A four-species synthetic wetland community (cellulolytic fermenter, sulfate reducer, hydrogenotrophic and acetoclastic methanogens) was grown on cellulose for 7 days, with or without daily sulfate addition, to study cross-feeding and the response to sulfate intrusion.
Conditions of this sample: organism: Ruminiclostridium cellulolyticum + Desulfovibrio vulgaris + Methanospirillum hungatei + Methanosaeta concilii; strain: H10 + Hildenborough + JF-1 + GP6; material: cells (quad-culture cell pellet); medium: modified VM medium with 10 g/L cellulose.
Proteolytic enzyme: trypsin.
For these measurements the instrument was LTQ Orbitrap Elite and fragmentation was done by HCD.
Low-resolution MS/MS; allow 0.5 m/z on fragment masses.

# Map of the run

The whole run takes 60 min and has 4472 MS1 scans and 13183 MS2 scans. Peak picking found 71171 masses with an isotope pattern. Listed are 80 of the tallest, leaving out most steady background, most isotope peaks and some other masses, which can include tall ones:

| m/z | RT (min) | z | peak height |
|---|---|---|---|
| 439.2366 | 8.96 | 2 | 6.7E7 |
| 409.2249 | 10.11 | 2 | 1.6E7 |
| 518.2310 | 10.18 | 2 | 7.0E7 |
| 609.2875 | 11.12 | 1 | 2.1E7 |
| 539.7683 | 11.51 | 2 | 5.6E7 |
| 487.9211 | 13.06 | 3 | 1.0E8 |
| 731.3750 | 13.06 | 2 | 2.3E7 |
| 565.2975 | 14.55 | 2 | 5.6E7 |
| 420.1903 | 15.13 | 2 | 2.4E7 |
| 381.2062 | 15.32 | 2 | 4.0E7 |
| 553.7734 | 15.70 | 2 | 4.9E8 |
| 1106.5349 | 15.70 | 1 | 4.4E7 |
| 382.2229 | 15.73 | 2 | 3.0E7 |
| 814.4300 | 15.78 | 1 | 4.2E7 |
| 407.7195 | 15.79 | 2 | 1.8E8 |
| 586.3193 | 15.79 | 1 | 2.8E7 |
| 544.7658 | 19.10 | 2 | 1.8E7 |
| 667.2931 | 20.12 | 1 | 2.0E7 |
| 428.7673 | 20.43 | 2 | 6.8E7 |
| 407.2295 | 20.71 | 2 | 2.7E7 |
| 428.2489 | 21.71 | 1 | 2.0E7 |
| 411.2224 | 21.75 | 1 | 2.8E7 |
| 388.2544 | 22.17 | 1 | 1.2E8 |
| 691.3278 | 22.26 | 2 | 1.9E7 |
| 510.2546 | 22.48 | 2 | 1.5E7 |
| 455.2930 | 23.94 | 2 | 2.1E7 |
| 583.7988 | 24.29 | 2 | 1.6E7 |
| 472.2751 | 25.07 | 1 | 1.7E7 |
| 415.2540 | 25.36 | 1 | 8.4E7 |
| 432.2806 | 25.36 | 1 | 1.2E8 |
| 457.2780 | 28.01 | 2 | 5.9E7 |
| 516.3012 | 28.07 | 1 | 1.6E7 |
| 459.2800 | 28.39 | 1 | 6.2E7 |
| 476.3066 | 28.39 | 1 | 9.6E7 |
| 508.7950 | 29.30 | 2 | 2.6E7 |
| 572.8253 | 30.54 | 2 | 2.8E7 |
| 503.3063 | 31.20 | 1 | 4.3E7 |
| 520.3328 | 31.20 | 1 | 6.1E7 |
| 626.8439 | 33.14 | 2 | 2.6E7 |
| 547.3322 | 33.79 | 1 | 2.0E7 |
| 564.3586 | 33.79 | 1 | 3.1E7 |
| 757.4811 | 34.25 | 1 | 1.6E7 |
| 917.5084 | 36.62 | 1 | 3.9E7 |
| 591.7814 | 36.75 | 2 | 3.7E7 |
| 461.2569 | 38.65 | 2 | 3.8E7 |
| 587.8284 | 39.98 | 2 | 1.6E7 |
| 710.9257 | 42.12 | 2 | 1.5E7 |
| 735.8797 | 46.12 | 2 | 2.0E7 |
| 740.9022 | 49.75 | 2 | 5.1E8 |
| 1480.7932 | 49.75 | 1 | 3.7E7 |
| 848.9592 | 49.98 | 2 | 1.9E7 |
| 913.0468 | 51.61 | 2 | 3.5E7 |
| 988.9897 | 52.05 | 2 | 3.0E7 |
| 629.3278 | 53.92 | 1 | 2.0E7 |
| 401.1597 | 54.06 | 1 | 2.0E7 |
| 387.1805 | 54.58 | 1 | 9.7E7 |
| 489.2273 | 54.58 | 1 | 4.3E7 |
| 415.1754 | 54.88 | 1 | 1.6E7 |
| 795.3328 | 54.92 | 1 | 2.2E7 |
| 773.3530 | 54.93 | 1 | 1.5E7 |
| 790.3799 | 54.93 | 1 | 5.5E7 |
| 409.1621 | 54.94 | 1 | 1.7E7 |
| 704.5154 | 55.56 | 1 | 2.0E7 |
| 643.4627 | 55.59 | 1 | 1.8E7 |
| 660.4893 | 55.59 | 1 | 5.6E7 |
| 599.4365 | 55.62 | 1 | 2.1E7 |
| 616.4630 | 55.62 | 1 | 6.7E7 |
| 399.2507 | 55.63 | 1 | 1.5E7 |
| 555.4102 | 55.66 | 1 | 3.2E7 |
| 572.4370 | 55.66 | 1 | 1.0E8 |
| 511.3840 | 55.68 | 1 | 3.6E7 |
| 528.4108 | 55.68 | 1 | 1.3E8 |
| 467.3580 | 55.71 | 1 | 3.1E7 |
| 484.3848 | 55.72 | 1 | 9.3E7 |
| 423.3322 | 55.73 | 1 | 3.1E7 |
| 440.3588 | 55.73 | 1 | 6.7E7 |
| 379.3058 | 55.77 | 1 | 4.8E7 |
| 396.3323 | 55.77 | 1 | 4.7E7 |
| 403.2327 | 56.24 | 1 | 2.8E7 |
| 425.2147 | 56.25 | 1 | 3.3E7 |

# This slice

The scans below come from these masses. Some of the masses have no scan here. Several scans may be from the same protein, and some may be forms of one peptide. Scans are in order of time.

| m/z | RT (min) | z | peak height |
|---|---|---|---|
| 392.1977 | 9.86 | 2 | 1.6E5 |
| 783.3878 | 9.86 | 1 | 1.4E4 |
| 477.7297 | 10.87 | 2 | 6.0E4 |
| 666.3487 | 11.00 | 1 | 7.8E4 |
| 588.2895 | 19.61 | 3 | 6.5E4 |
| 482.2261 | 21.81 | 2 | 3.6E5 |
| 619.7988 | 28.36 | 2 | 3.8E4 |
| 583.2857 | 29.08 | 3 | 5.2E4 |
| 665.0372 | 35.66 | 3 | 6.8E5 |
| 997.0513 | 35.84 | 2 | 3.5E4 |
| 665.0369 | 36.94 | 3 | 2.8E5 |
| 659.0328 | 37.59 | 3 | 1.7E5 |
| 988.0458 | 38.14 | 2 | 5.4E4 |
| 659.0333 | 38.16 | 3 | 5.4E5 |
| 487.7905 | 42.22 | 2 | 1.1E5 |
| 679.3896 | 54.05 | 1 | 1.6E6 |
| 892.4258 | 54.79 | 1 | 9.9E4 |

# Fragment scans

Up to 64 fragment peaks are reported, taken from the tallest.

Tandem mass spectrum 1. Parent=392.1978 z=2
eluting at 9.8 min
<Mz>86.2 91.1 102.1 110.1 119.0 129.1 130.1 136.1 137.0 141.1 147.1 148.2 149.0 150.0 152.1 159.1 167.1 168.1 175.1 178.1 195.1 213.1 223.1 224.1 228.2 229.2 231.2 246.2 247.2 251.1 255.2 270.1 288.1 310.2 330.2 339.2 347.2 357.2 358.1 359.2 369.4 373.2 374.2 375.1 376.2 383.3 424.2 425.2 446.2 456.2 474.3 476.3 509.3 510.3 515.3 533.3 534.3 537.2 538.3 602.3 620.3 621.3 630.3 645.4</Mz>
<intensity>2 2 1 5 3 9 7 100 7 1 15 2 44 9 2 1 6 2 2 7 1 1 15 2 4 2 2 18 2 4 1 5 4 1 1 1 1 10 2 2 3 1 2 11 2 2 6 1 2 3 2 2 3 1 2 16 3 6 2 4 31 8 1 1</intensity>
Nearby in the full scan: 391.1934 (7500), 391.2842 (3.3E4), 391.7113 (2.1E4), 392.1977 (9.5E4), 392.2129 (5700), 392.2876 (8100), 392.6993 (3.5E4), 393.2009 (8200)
Annotation: y1+ +K (147.1); y2+ +V (246.2); y3+ +E (375.1); y4+ +T (476.3); y5+ +G (533.3); y6+ +S (620.3); b2+ +YS (251.1); b5+ +GTE (538.3); y1-H2O+ (129.1); y2-H2O+ (228.2); y3-H2O+ (357.2); y5-H2O+ (515.3); y6-H2O+ (602.3); a2+ (223.1); y3-H2O+ isotope (358.1); y3+ isotope (376.2); y5+ isotope (534.3); y6+ isotope (621.3)
Match: YSGTEVK
Match confidence: 0.99

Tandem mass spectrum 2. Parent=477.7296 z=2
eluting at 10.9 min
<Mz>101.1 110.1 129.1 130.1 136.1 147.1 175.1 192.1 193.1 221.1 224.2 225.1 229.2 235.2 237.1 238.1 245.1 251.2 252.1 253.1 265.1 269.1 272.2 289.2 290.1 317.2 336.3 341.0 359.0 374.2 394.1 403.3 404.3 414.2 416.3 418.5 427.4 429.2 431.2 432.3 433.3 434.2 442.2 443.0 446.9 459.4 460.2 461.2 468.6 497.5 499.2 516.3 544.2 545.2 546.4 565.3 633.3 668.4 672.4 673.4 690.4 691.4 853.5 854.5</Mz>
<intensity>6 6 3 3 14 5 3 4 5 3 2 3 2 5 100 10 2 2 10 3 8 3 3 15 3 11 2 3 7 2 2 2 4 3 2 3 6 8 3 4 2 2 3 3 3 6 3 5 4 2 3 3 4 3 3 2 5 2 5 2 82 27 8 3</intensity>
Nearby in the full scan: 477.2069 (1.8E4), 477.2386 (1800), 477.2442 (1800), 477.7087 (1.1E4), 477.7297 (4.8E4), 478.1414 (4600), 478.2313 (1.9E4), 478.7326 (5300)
Annotation: y1+ +K (147.1); y3+ +GI (317.2); y4+ +D (432.3); y6+ +SN (633.3); y7+ +G (690.4); y8+ +Y (853.5); b2+ +TY (265.1); y1-H2O+ (129.1); y7-H2O+ (672.4); a2+ (237.1); imm. Y (136.1); y7+ isotope (691.4); y8+ isotope (854.5)
Match: TYGSNDGIK
Match confidence: 0.99

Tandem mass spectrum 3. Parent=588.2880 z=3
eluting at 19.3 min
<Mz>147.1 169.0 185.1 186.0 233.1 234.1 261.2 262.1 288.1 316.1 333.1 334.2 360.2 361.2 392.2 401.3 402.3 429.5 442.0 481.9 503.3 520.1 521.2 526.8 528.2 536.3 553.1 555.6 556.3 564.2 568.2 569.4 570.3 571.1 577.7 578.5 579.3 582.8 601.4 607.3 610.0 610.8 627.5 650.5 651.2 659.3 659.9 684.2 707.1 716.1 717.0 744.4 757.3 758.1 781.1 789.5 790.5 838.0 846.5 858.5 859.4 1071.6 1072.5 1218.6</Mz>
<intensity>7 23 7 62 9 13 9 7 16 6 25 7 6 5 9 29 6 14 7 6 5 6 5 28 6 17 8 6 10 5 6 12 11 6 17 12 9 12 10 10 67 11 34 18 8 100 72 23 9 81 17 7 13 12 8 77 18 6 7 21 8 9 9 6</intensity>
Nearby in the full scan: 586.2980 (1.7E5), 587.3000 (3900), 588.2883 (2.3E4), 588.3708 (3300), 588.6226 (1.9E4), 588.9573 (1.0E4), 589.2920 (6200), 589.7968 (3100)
Annotation: y1+ +K (147.1); y2+ +S (234.1); y4+ +GT (392.2); y5+ +Q (520.1); y6+ +S (607.3); y7+ +H (744.4); y8+ +N (858.5); y10+ +NV (1071.6); y10++ (536.3); y11+ +M(+15.99) (1218.6); y11++ (610.0); y12++ +V (659.3); y13++ +L (716.1); y14++ +F (789.5); y14+++ (526.8); y15++ +N (846.5); b2+ +AN (186.0); b3+ +F (333.1); y5-NH3+ (503.3); y12-H2O++ (650.5); b2-NH3+ (169.0); b3-NH3+ (316.1); b5-NH3+ (528.2); y8+ isotope (859.4)
Match: ANFLVM(+15.99)NVNHSQGTSK
Match confidence: 0.99

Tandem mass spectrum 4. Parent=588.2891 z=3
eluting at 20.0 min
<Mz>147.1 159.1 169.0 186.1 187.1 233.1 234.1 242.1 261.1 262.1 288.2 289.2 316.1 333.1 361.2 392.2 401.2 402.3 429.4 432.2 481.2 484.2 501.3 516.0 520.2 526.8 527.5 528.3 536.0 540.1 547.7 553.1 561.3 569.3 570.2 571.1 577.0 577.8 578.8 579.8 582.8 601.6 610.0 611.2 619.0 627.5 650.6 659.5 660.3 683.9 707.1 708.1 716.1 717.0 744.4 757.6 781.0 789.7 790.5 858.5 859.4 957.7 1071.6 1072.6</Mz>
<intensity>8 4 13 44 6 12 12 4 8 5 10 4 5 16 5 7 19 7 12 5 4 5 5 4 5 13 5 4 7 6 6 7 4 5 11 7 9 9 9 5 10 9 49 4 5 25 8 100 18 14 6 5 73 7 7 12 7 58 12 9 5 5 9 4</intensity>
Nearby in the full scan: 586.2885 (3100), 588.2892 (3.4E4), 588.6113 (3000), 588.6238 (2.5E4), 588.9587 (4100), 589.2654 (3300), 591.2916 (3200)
Same precursor as scan 3. The peaks in common include that scan's y7+, y8+, y10+, y11++, y12++, y13++, y14++ and y14+++.
Annotation: y1+ +K (147.1); y2+ +S (234.1); y4+ +GT (392.2); y5+ +Q (520.2); y5++ (261.1); y7+ +HS (744.4); y8+ +N (858.5); y10+ +NV (1071.6); y11++ +M(+15.99) (610.0); y12++ +V (659.5); y13++ +L (716.1); y14++ +F (789.7); y14+++ (526.8); b2+ +AN (186.1); b3+ +F (333.1); b10++ (578.8); b2-NH3+ (169.0); b3-NH3+ (316.1); b9-H2O++ (501.3); b10-NH3++ or b10-H2O++ (570.2); y8+ isotope (859.4); y10+ isotope (1072.6)
Match: ANFLVM(+15.99)NVNHSQGTSK
Match confidence: 0.99

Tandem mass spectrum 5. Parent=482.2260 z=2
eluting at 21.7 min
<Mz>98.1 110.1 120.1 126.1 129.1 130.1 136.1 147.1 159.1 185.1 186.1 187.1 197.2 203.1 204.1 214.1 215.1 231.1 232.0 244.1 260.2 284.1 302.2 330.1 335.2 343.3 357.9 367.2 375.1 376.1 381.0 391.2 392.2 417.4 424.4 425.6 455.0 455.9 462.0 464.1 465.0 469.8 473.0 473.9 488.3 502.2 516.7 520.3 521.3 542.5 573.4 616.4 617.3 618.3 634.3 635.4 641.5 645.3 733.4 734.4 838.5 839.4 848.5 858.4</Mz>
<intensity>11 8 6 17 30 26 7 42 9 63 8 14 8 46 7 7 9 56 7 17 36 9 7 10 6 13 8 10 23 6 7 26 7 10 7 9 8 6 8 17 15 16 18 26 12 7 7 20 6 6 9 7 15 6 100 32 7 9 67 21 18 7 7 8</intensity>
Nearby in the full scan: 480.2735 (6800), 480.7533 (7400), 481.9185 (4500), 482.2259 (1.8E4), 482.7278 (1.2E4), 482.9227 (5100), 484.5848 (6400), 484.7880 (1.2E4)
Annotation: y1+ +K (147.1); y2+ +L (260.2); y3+ +M (391.2); y4+ +E (520.3); y5+ +N (634.3); y6+ +V (733.4); y6++ (367.2); y7+ +D (848.5); b2+ +DD (231.1); b3+ +V (330.1); b5+ +NE (573.4); y1-H2O+ (129.1); y4-H2O+ (502.2); y5-H2O+ (616.4); y5-NH3+ (617.3); a2+ (203.1); a3+ (302.2); y3+ isotope (392.2); y4+ isotope (521.3); y5-NH3+ isotope (618.3); y5+ isotope (635.4); y6+ isotope (734.4)
Match: DDVNEMLK
Match confidence: 0.99

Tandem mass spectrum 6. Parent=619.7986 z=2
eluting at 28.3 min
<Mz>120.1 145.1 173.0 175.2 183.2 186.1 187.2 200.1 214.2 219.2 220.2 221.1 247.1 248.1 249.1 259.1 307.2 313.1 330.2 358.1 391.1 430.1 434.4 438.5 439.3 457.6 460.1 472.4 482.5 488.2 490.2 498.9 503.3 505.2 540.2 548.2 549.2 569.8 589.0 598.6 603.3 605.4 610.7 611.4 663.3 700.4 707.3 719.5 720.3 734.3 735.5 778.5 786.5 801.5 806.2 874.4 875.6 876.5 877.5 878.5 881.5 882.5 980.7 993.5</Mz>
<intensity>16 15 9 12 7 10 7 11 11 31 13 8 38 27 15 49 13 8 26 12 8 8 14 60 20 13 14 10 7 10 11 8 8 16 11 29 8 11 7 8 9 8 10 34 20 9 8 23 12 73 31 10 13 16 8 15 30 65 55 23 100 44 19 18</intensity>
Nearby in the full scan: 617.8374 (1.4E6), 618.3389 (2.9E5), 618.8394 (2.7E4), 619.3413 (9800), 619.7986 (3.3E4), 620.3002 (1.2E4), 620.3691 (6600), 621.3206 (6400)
Annotation: y1+ +R (175.2); y4+ +AST (434.4); y5+ +N (548.2); y6+ +W (734.3); y7+ +F (881.5); y8+ +V (980.7); b2+ +SG (145.1); b3+ +N (259.1); b4+ +V (358.1); b5+ +F (505.2); b8+ +WNA (876.5); b5-NH3+ (488.2); a4+ (330.2); precursor-H2O++ (610.7); imm. F (120.1); y5+ isotope (549.2); y6+ isotope (735.5); y7+ isotope (882.5)
Match: SGNVFWNASTR
Match confidence: 0.99

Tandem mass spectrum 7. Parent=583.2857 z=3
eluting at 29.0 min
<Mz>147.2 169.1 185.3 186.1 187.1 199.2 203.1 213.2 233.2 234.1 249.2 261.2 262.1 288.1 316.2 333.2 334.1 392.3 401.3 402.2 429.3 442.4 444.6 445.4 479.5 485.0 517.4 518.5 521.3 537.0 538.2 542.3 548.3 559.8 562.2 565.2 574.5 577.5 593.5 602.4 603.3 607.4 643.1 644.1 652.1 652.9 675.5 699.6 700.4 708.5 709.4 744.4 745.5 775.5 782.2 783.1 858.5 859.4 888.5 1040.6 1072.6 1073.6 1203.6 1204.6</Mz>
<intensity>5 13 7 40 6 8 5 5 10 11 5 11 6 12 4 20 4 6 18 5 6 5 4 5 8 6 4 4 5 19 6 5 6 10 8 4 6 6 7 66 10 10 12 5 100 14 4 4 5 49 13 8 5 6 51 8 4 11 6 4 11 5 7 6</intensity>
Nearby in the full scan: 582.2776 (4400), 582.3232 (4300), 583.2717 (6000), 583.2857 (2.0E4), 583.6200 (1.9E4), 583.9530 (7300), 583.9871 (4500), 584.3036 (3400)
Annotation: y1+ +K (147.2); y2+ +S (234.1); y4+ +GT (392.3); y6+ +SQ (607.4); y7+ +H (744.4); y8+ +N (858.5); y9++ +V (479.5); y10+ +N(+0.98) (1072.6); y10++ (537.0); y11+ +M (1203.6); y11++ (602.4); y12++ +V (652.1); y13++ +L (708.5); y14++ +F (782.2); y15+++ +N (559.8); b2+ +AN (186.1); b3+ +F (333.2); y12-H2O++ (643.1); b2-NH3+ (169.1); b3-NH3+ (316.2); y7+ isotope (745.5); y10+ isotope (1073.6); y11+ isotope (1204.6)
Match: ANFLVMN(+0.98)VNHSQGTSK
Match confidence: 0.40
Lower-ranked matches: ANFLVMNVN(+0.98)HSQGTSK (0.30); ANFLVMNVNHSQ(+0.98)GTSK (0.25)

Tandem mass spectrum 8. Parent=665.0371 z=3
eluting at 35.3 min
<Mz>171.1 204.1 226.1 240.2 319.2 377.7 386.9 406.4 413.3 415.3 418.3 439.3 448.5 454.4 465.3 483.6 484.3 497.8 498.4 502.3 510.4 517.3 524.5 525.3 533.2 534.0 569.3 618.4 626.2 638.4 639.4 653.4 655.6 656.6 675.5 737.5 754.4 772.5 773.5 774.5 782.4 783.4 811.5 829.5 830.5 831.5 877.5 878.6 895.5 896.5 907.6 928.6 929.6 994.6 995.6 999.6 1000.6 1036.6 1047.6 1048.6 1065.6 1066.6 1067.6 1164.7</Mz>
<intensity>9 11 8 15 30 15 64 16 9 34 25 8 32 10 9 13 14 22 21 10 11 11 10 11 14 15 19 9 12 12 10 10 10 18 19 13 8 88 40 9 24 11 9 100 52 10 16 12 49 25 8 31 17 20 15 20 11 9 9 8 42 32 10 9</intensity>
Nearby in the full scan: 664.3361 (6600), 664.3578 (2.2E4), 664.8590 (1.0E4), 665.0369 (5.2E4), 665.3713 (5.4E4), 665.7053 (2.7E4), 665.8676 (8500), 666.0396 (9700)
Annotation: y2+ +GK (204.1); y3+ +D (319.2); y4+ +V (418.3); y5+ +V (517.3); y6+ +T (618.4); y7+ +G (675.5); y8+ +P (772.5); y8++ (386.9); y9+ +G (829.5); y9++ (415.3); y10+ +V (928.6); y11+ +A (999.6); b6+ (653.4); b7+ +E (782.4); b8++ +I (448.5); b9+ +V (994.6); b9++ (497.8); b10+ +A (1065.6); b10++ (533.2); b11+ +V (1164.7); b2-H2O+ (240.2); b8-H2O+ (877.5); b8-H2O++ (439.3); b10-H2O+ (1047.6); b10-H2O++ (524.5); b8+ or b18++ (895.5); y8+ isotope (773.5); b7+ isotope (783.4); y9+ isotope (830.5); y10+ isotope (929.6); b9+ isotope (995.6); y11+ isotope (1000.6); b10+ isotope (1066.6)
Match: EKPQVAEIVAVGPGTVVDGK
Match confidence: 0.99

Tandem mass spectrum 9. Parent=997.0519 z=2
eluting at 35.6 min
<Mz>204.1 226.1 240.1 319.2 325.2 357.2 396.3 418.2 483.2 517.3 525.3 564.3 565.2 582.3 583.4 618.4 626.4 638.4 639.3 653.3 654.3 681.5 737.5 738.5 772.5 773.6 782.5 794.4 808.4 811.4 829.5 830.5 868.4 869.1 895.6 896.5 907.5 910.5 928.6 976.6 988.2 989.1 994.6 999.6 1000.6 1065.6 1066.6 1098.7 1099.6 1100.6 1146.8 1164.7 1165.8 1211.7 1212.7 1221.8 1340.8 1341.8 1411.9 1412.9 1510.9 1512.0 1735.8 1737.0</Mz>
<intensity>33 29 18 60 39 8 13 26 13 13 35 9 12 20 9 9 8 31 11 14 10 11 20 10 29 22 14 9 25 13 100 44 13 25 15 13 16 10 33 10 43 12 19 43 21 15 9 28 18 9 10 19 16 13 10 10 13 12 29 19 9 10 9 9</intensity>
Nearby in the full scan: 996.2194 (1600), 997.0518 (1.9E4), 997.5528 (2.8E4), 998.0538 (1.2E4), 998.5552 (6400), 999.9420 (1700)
The same neutral mass as scan 8, at another charge and at about the same time. Shared peaks include scan 8's y3+, y4+, y5+, y6+, y8+, y9+, y10+ and y11+.
Annotation: y2+ +GK (204.1); y3+ +D (319.2); y4+ +V (418.2); y5+ +V (517.3); y6+ +T (618.4); y8+ +PG (772.5); y9+ +G (829.5); y10+ +V (928.6); y11+ +A (999.6); y12+ +V (1098.7); y13+ +I (1211.7); y14+ +E (1340.8); y15+ +A (1411.9); y16+ +V (1510.9); b4+ (483.2); b5+ +V (582.3); b6+ +A (653.3); b7+ +E (782.5); b8+ +I (895.6); b9+ +V (994.6); b10+ +A (1065.6); b11+ +V (1164.7); b12+ +G (1221.8); y9-H2O+ (811.4); y10-H2O+ (910.5); b2-H2O+ (240.1); b5-H2O+ (564.3); b5-NH3+ (565.2); b9-H2O+ (976.6); precursor-H2O++ (988.2); b5+ isotope (583.4); y9+ isotope (830.5); y11+ isotope (1000.6); b10+ isotope (1066.6); y12+ isotope (1099.6); b11+ isotope (1165.8); y13+ isotope (1212.7); y14+ isotope (1341.8); y15+ isotope (1412.9); y16+ isotope (1512.0)
Match: EKPQVAEIVAVGPGTVVDGK
Match confidence: 0.99

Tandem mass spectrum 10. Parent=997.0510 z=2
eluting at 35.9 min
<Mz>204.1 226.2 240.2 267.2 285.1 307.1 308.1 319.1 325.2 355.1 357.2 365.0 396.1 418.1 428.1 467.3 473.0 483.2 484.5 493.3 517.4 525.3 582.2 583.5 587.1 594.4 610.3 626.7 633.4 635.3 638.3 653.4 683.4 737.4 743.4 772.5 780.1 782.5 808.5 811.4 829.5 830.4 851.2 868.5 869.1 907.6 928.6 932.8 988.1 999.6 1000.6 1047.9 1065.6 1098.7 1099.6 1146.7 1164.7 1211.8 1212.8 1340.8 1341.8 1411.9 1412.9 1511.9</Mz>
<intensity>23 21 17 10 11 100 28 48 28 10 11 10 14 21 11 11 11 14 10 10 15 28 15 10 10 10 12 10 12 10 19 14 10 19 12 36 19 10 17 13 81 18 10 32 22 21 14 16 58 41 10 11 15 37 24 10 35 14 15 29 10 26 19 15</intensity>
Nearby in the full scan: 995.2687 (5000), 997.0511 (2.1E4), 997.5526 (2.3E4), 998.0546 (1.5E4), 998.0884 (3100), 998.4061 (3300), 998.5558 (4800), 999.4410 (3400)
Same precursor as scan 9 and at about the same time. Recurring here: that scan's y8+, y9+, y10+, y11+, y12+, y13+, y14+ and y15+.
Annotation: y2+ +GK (204.1); y3+ +D (319.1); y4+ +V (418.1); y5+ +V (517.4); y8+ +PGT (772.5); y9+ +G (829.5); y10+ +V (928.6); y11+ +A (999.6); y12+ +V (1098.7); y13+ +I (1211.8); y14+ +E (1340.8); y15+ +A (1411.9); y18++ +PQV (868.5); y19++ +K (932.8); b4+ (483.2); b5+ +V (582.2); b6+ +A (653.4); b7+ +E (782.5); b10+ +IVA (1065.6); b11+ +V (1164.7); b2-H2O+ (240.2); b11-H2O+ (1146.7); precursor-H2O++ (988.1); y9+ isotope (830.4); y11+ isotope (1000.6); y12+ isotope (1099.6); y14+ isotope (1341.8); y15+ isotope (1412.9)
Match: EKPQVAEIVAVGPGTVVDGK
Match confidence: 0.99

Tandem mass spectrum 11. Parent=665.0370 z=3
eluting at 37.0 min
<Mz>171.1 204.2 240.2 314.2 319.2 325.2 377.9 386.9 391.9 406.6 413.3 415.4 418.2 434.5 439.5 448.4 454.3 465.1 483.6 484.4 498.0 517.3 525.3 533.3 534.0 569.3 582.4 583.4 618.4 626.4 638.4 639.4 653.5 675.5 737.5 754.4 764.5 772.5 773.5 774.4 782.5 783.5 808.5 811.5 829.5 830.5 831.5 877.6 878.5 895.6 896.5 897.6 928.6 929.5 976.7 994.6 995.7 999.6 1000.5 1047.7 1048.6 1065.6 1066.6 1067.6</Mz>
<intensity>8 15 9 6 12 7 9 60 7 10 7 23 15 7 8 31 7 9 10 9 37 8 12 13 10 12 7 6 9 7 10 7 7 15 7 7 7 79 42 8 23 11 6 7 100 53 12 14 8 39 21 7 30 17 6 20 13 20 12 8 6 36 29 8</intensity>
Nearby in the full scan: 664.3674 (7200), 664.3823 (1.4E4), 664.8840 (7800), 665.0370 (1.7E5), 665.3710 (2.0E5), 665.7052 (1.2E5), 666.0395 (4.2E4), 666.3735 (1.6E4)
Same neutral mass as scan 9, at another charge. Shared peaks include scan 9's y3+, y4+, y5+, y6+, y8+, y9+, y10+ and y11+.
Annotation: y2+ +GK (204.2); y3+ +D (319.2); y4+ +V (418.2); y5+ +V (517.3); y6+ +T (618.4); y7+ +G (675.5); y8+ +P (772.5); y8++ (386.9); y9+ +G (829.5); y9++ (415.4); y10+ +V (928.6); y10++ (465.1); y11+ +A (999.6); b5+ (582.4); b6+ +A (653.5); b7+ +E (782.5); b7++ (391.9); b8++ +I (448.4); b9+ +V (994.6); b9++ (498.0); b10+ +A (1065.6); b10++ (533.3); b2-H2O+ (240.2); b7-H2O+ (764.5); b8-H2O+ (877.6); b9-H2O+ (976.7); b10-H2O+ (1047.7); b8+ or b18++ (895.6); y8+ isotope (773.5); b7+ isotope (783.5); y9+ isotope (830.5); y10+ isotope (929.5); b9+ isotope (995.7); y11+ isotope (1000.5); b10+ isotope (1066.6)
Match: EKPQVAEIVAVGPGTVVDGK
Match confidence: 0.99

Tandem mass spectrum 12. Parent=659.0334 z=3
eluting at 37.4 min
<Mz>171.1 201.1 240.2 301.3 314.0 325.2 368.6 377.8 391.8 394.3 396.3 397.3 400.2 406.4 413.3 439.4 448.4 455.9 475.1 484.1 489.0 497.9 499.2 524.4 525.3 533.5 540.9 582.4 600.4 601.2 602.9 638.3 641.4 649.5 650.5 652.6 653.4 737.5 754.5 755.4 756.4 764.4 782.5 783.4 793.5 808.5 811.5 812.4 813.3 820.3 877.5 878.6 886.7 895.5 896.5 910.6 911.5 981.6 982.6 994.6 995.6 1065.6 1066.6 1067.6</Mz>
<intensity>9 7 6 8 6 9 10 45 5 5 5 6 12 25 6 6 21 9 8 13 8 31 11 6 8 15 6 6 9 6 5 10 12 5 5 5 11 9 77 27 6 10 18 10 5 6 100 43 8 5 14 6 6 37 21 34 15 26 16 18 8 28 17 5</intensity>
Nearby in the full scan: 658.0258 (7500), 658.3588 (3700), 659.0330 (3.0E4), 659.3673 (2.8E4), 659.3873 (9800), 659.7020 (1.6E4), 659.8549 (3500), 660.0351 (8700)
Against scan 10, the neutral mass is about 18.01 Da lighter. Shared peaks include scan 10's b6+, b7+ and b10+. Moved by the same mass: that scan's y3+ to 301.3, y4+ to 400.2, y5+ to 499.2, y8+ to 754.5, y9+ to 811.5.
Annotation: y3+ +D(-18.01)GK (301.3); y4+ +V (400.2); y5+ +V (499.2); y6+ +T (600.4); y8+ +PG (754.5); y8++ (377.8); y9+ +G (811.5); y9++ (406.4); y10+ +V (910.6); y10++ (455.9); y11+ +A (981.6); y12++ +V (540.9); b6+ (653.4); b7+ +E (782.5); b7++ (391.8); b8+ +I (895.5); b8++ (448.4); b9+ +V (994.6); b9++ (497.9); b10+ +A (1065.6); b10++ (533.5); b18++ (886.7); y9-H2O+ (793.5); b2-H2O+ (240.2); b7-H2O+ (764.4); b10-H2O++ (524.4); b8-H2O+ or b18-H2O++ (877.5); y8+ isotope (755.4); b7+ isotope (783.4); y9+ isotope (812.4); b8+ isotope (896.5); y10+ isotope (911.5); y11+ isotope (982.6); b9+ isotope (995.6); b10+ isotope (1066.6)
Match: EKPQVAEIVAVGPGTVVD(-18.01)GK
Match confidence: 0.85

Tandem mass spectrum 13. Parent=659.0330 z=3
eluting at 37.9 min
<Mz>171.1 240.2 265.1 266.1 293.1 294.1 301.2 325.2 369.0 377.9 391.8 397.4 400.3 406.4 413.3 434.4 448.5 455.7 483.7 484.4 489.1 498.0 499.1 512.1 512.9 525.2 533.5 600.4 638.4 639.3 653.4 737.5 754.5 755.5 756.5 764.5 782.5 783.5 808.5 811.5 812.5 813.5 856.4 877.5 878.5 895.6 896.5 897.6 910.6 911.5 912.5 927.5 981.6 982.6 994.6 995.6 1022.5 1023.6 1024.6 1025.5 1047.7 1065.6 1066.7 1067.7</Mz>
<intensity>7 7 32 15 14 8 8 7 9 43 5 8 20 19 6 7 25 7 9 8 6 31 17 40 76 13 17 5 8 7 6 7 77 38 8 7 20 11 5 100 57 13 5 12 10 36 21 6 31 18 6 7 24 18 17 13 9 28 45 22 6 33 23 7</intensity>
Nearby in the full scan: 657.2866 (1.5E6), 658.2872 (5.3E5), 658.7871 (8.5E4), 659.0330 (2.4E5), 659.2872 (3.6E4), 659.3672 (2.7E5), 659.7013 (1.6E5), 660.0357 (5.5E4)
Same precursor as scan 12. The peaks in common include scan 12's y6+, y8+, y8++, y9+, y9++, y10+, y10++ and y11+.
Annotation: y3+ +D(-18.01)GK (301.2); y4+ +V (400.3); y6+ +TV (600.4); y8+ +PG (754.5); y8++ (377.9); y9+ +G (811.5); y9++ (406.4); y10+ +V (910.6); y10++ (455.7); y11+ +A (981.6); b6+ (653.4); b7+ +E (782.5); b7++ (391.8); b8+ +I (895.6); b8++ (448.5); b9+ +V (994.6); b9++ (498.0); b10+ +A (1065.6); b10++ (533.5); y8-NH3+ (737.5); b2-H2O+ (240.2); b7-H2O+ (764.5); b10-H2O+ (1047.7); b8-H2O+ or b18-H2O++ (877.5); y8+ isotope (755.5); b7+ isotope (783.5); y9+ isotope (812.5); b8+ isotope (896.5); y10+ isotope (911.5); y11+ isotope (982.6); b9+ isotope (995.6); b10+ isotope (1066.7)
Match: EKPQVAEIVAVGPGTVVD(-18.01)GK
Match confidence: 0.85

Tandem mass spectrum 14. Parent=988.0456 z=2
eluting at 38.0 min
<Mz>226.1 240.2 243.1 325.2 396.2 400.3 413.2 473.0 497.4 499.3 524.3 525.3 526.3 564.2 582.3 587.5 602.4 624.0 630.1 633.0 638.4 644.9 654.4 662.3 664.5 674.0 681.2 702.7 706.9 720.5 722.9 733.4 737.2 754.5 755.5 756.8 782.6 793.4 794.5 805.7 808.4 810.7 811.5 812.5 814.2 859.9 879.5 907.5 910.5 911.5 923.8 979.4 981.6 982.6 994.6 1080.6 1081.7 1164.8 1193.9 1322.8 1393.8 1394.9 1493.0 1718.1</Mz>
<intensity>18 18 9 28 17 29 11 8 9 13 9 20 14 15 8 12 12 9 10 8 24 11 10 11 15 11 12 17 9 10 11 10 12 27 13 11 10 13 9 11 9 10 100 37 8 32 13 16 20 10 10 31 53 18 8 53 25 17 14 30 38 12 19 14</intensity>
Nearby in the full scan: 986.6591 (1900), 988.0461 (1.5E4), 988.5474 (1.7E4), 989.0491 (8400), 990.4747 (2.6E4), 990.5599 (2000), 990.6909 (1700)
The same neutral mass as scan 13, in a different charge state and at about the same time. The peaks in common include scan 13's b7+, b9+, y4+, y8+, y9+, y10+ and y11+.
Annotation: y4+ (400.3); y5+ +V (499.3); y8+ +PGT (754.5); y9+ +G (811.5); y10+ +V (910.5); y11+ +A (981.6); y12+ +V (1080.6); y14+ +EI (1322.8); y15+ +A (1393.8); y16+ +V (1493.0); y18+ +PQ (1718.1); y18++ (859.9); y19++ +K (923.8); b5+ (582.3); b7+ +AE (782.6); b9+ +IV (994.6); b11+ +AV (1164.8); b2-H2O+ (240.2); precursor-H2O++ (979.4); y8+ isotope (755.5); y9+ isotope (812.5); y10+ isotope (911.5); y11+ isotope (982.6); y12+ isotope (1081.7); y15+ isotope (1394.9)
Match: EKPQVAEIVAVGPGTVVD(-18.01)GK
Match confidence: 0.85

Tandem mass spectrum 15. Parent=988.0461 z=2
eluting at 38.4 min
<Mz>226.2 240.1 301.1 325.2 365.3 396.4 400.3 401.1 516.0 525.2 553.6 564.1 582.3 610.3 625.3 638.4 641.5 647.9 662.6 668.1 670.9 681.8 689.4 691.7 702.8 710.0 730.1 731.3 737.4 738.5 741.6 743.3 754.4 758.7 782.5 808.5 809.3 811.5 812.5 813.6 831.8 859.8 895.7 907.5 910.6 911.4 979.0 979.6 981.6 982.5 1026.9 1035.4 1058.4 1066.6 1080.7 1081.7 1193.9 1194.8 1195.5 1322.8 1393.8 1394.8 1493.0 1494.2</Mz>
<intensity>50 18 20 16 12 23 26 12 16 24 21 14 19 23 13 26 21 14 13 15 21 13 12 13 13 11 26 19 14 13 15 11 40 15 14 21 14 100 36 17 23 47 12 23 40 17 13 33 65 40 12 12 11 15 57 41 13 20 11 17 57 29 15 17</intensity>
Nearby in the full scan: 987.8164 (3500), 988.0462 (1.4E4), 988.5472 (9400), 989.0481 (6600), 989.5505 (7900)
The same neutral mass as scan 13, at another charge and at about the same time. The peaks in common include that scan's b7+, b8+, y3+, y4+, y8+, y9+, y10+ and y11+.
Annotation: y3+ +D(-18.01)GK (301.1); y4+ +V (400.3); y8+ (754.4); y9+ +G (811.5); y10+ +V (910.6); y11+ +A (981.6); y12+ +V (1080.7); y13+ +I (1193.9); y14+ +E (1322.8); y15+ +A (1393.8); y16+ +V (1493.0); y18++ +PQ (859.8); b5+ (582.3); b7+ +AE (782.5); b8+ +I (895.7); y8-NH3+ (737.4); b2-H2O+ (240.1); a6+ (625.3); precursor-H2O++ (979.0); y9+ isotope (812.5); y10+ isotope (911.4); y11+ isotope (982.5); y12+ isotope (1081.7); y15+ isotope (1394.8)
Match: EKPQVAEIVAVGPGTVVD(-18.01)GK
Match confidence: 0.85

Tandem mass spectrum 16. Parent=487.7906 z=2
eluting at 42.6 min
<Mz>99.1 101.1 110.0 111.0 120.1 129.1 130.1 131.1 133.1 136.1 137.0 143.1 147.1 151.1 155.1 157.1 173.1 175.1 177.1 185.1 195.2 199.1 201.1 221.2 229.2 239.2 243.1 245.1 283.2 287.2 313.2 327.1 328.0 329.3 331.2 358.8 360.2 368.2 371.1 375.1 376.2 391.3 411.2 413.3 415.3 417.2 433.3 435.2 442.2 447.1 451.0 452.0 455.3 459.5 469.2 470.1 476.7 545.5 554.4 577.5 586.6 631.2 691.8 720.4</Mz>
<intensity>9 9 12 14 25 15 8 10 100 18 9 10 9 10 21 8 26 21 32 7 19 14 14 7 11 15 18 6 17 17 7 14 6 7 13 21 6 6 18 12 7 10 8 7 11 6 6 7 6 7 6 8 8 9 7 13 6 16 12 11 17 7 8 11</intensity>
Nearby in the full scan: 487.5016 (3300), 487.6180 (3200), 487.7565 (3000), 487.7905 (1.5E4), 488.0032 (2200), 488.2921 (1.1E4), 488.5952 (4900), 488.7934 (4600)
Annotation: nothing assigned
Match: no peptide assigned

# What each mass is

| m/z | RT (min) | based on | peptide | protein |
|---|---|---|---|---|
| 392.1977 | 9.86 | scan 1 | YSGTEVK | groES |
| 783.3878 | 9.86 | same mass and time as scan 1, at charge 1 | YSGTEVK | groES |
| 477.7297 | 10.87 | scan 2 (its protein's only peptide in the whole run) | TYGSNDGIK | Photosynthesis system II assembly factor Ycf48/Hcf136-like domain-containing protein (B8I780) (rests on one peptide) |
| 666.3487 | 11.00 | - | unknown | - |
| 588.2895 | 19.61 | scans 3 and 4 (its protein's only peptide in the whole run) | ANFLVM(+15.99)NVNHSQGTSK | Uncharacterized protein (B8I2C6) (rests on one peptide) |
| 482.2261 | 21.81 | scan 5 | DDVNEMLK | proA |
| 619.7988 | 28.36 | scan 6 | SGNVFWNASTR | proA |
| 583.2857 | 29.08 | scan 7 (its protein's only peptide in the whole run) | ANFLVMN(+0.98)VNHSQGTSK (site uncertain) | Uncharacterized protein (B8I2C6) (rests on one peptide) |
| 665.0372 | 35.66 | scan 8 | EKPQVAEIVAVGPGTVVDGK | groES |
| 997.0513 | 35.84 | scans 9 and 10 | EKPQVAEIVAVGPGTVVDGK | groES |
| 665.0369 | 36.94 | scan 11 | EKPQVAEIVAVGPGTVVDGK | groES |
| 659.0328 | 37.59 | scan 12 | EKPQVAEIVAVGPGTVVD(-18.01)GK | groES |
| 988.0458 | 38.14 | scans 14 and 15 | EKPQVAEIVAVGPGTVVD(-18.01)GK | groES |
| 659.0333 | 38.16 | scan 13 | EKPQVAEIVAVGPGTVVD(-18.01)GK | groES |
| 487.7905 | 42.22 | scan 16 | unknown | - |
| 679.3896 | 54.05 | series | likely an ethoxylated polymer, in a series with steps of C2H4O | - |
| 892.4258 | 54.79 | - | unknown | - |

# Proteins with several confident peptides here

- Scans 1, 8, 9, 10, 11, 12, 13, 14 and 15: 2 peptides of Co-chaperonin GroES (groES, B8I5V9). These scans cover residues 33-52 and 69-75 of its 94 residues.
- Scans 5 and 6: 2 peptides of Gamma-glutamyl phosphate reductase (proA, B8I6T0). These scans cover residues 181-188 and 355-365 of its 432 residues.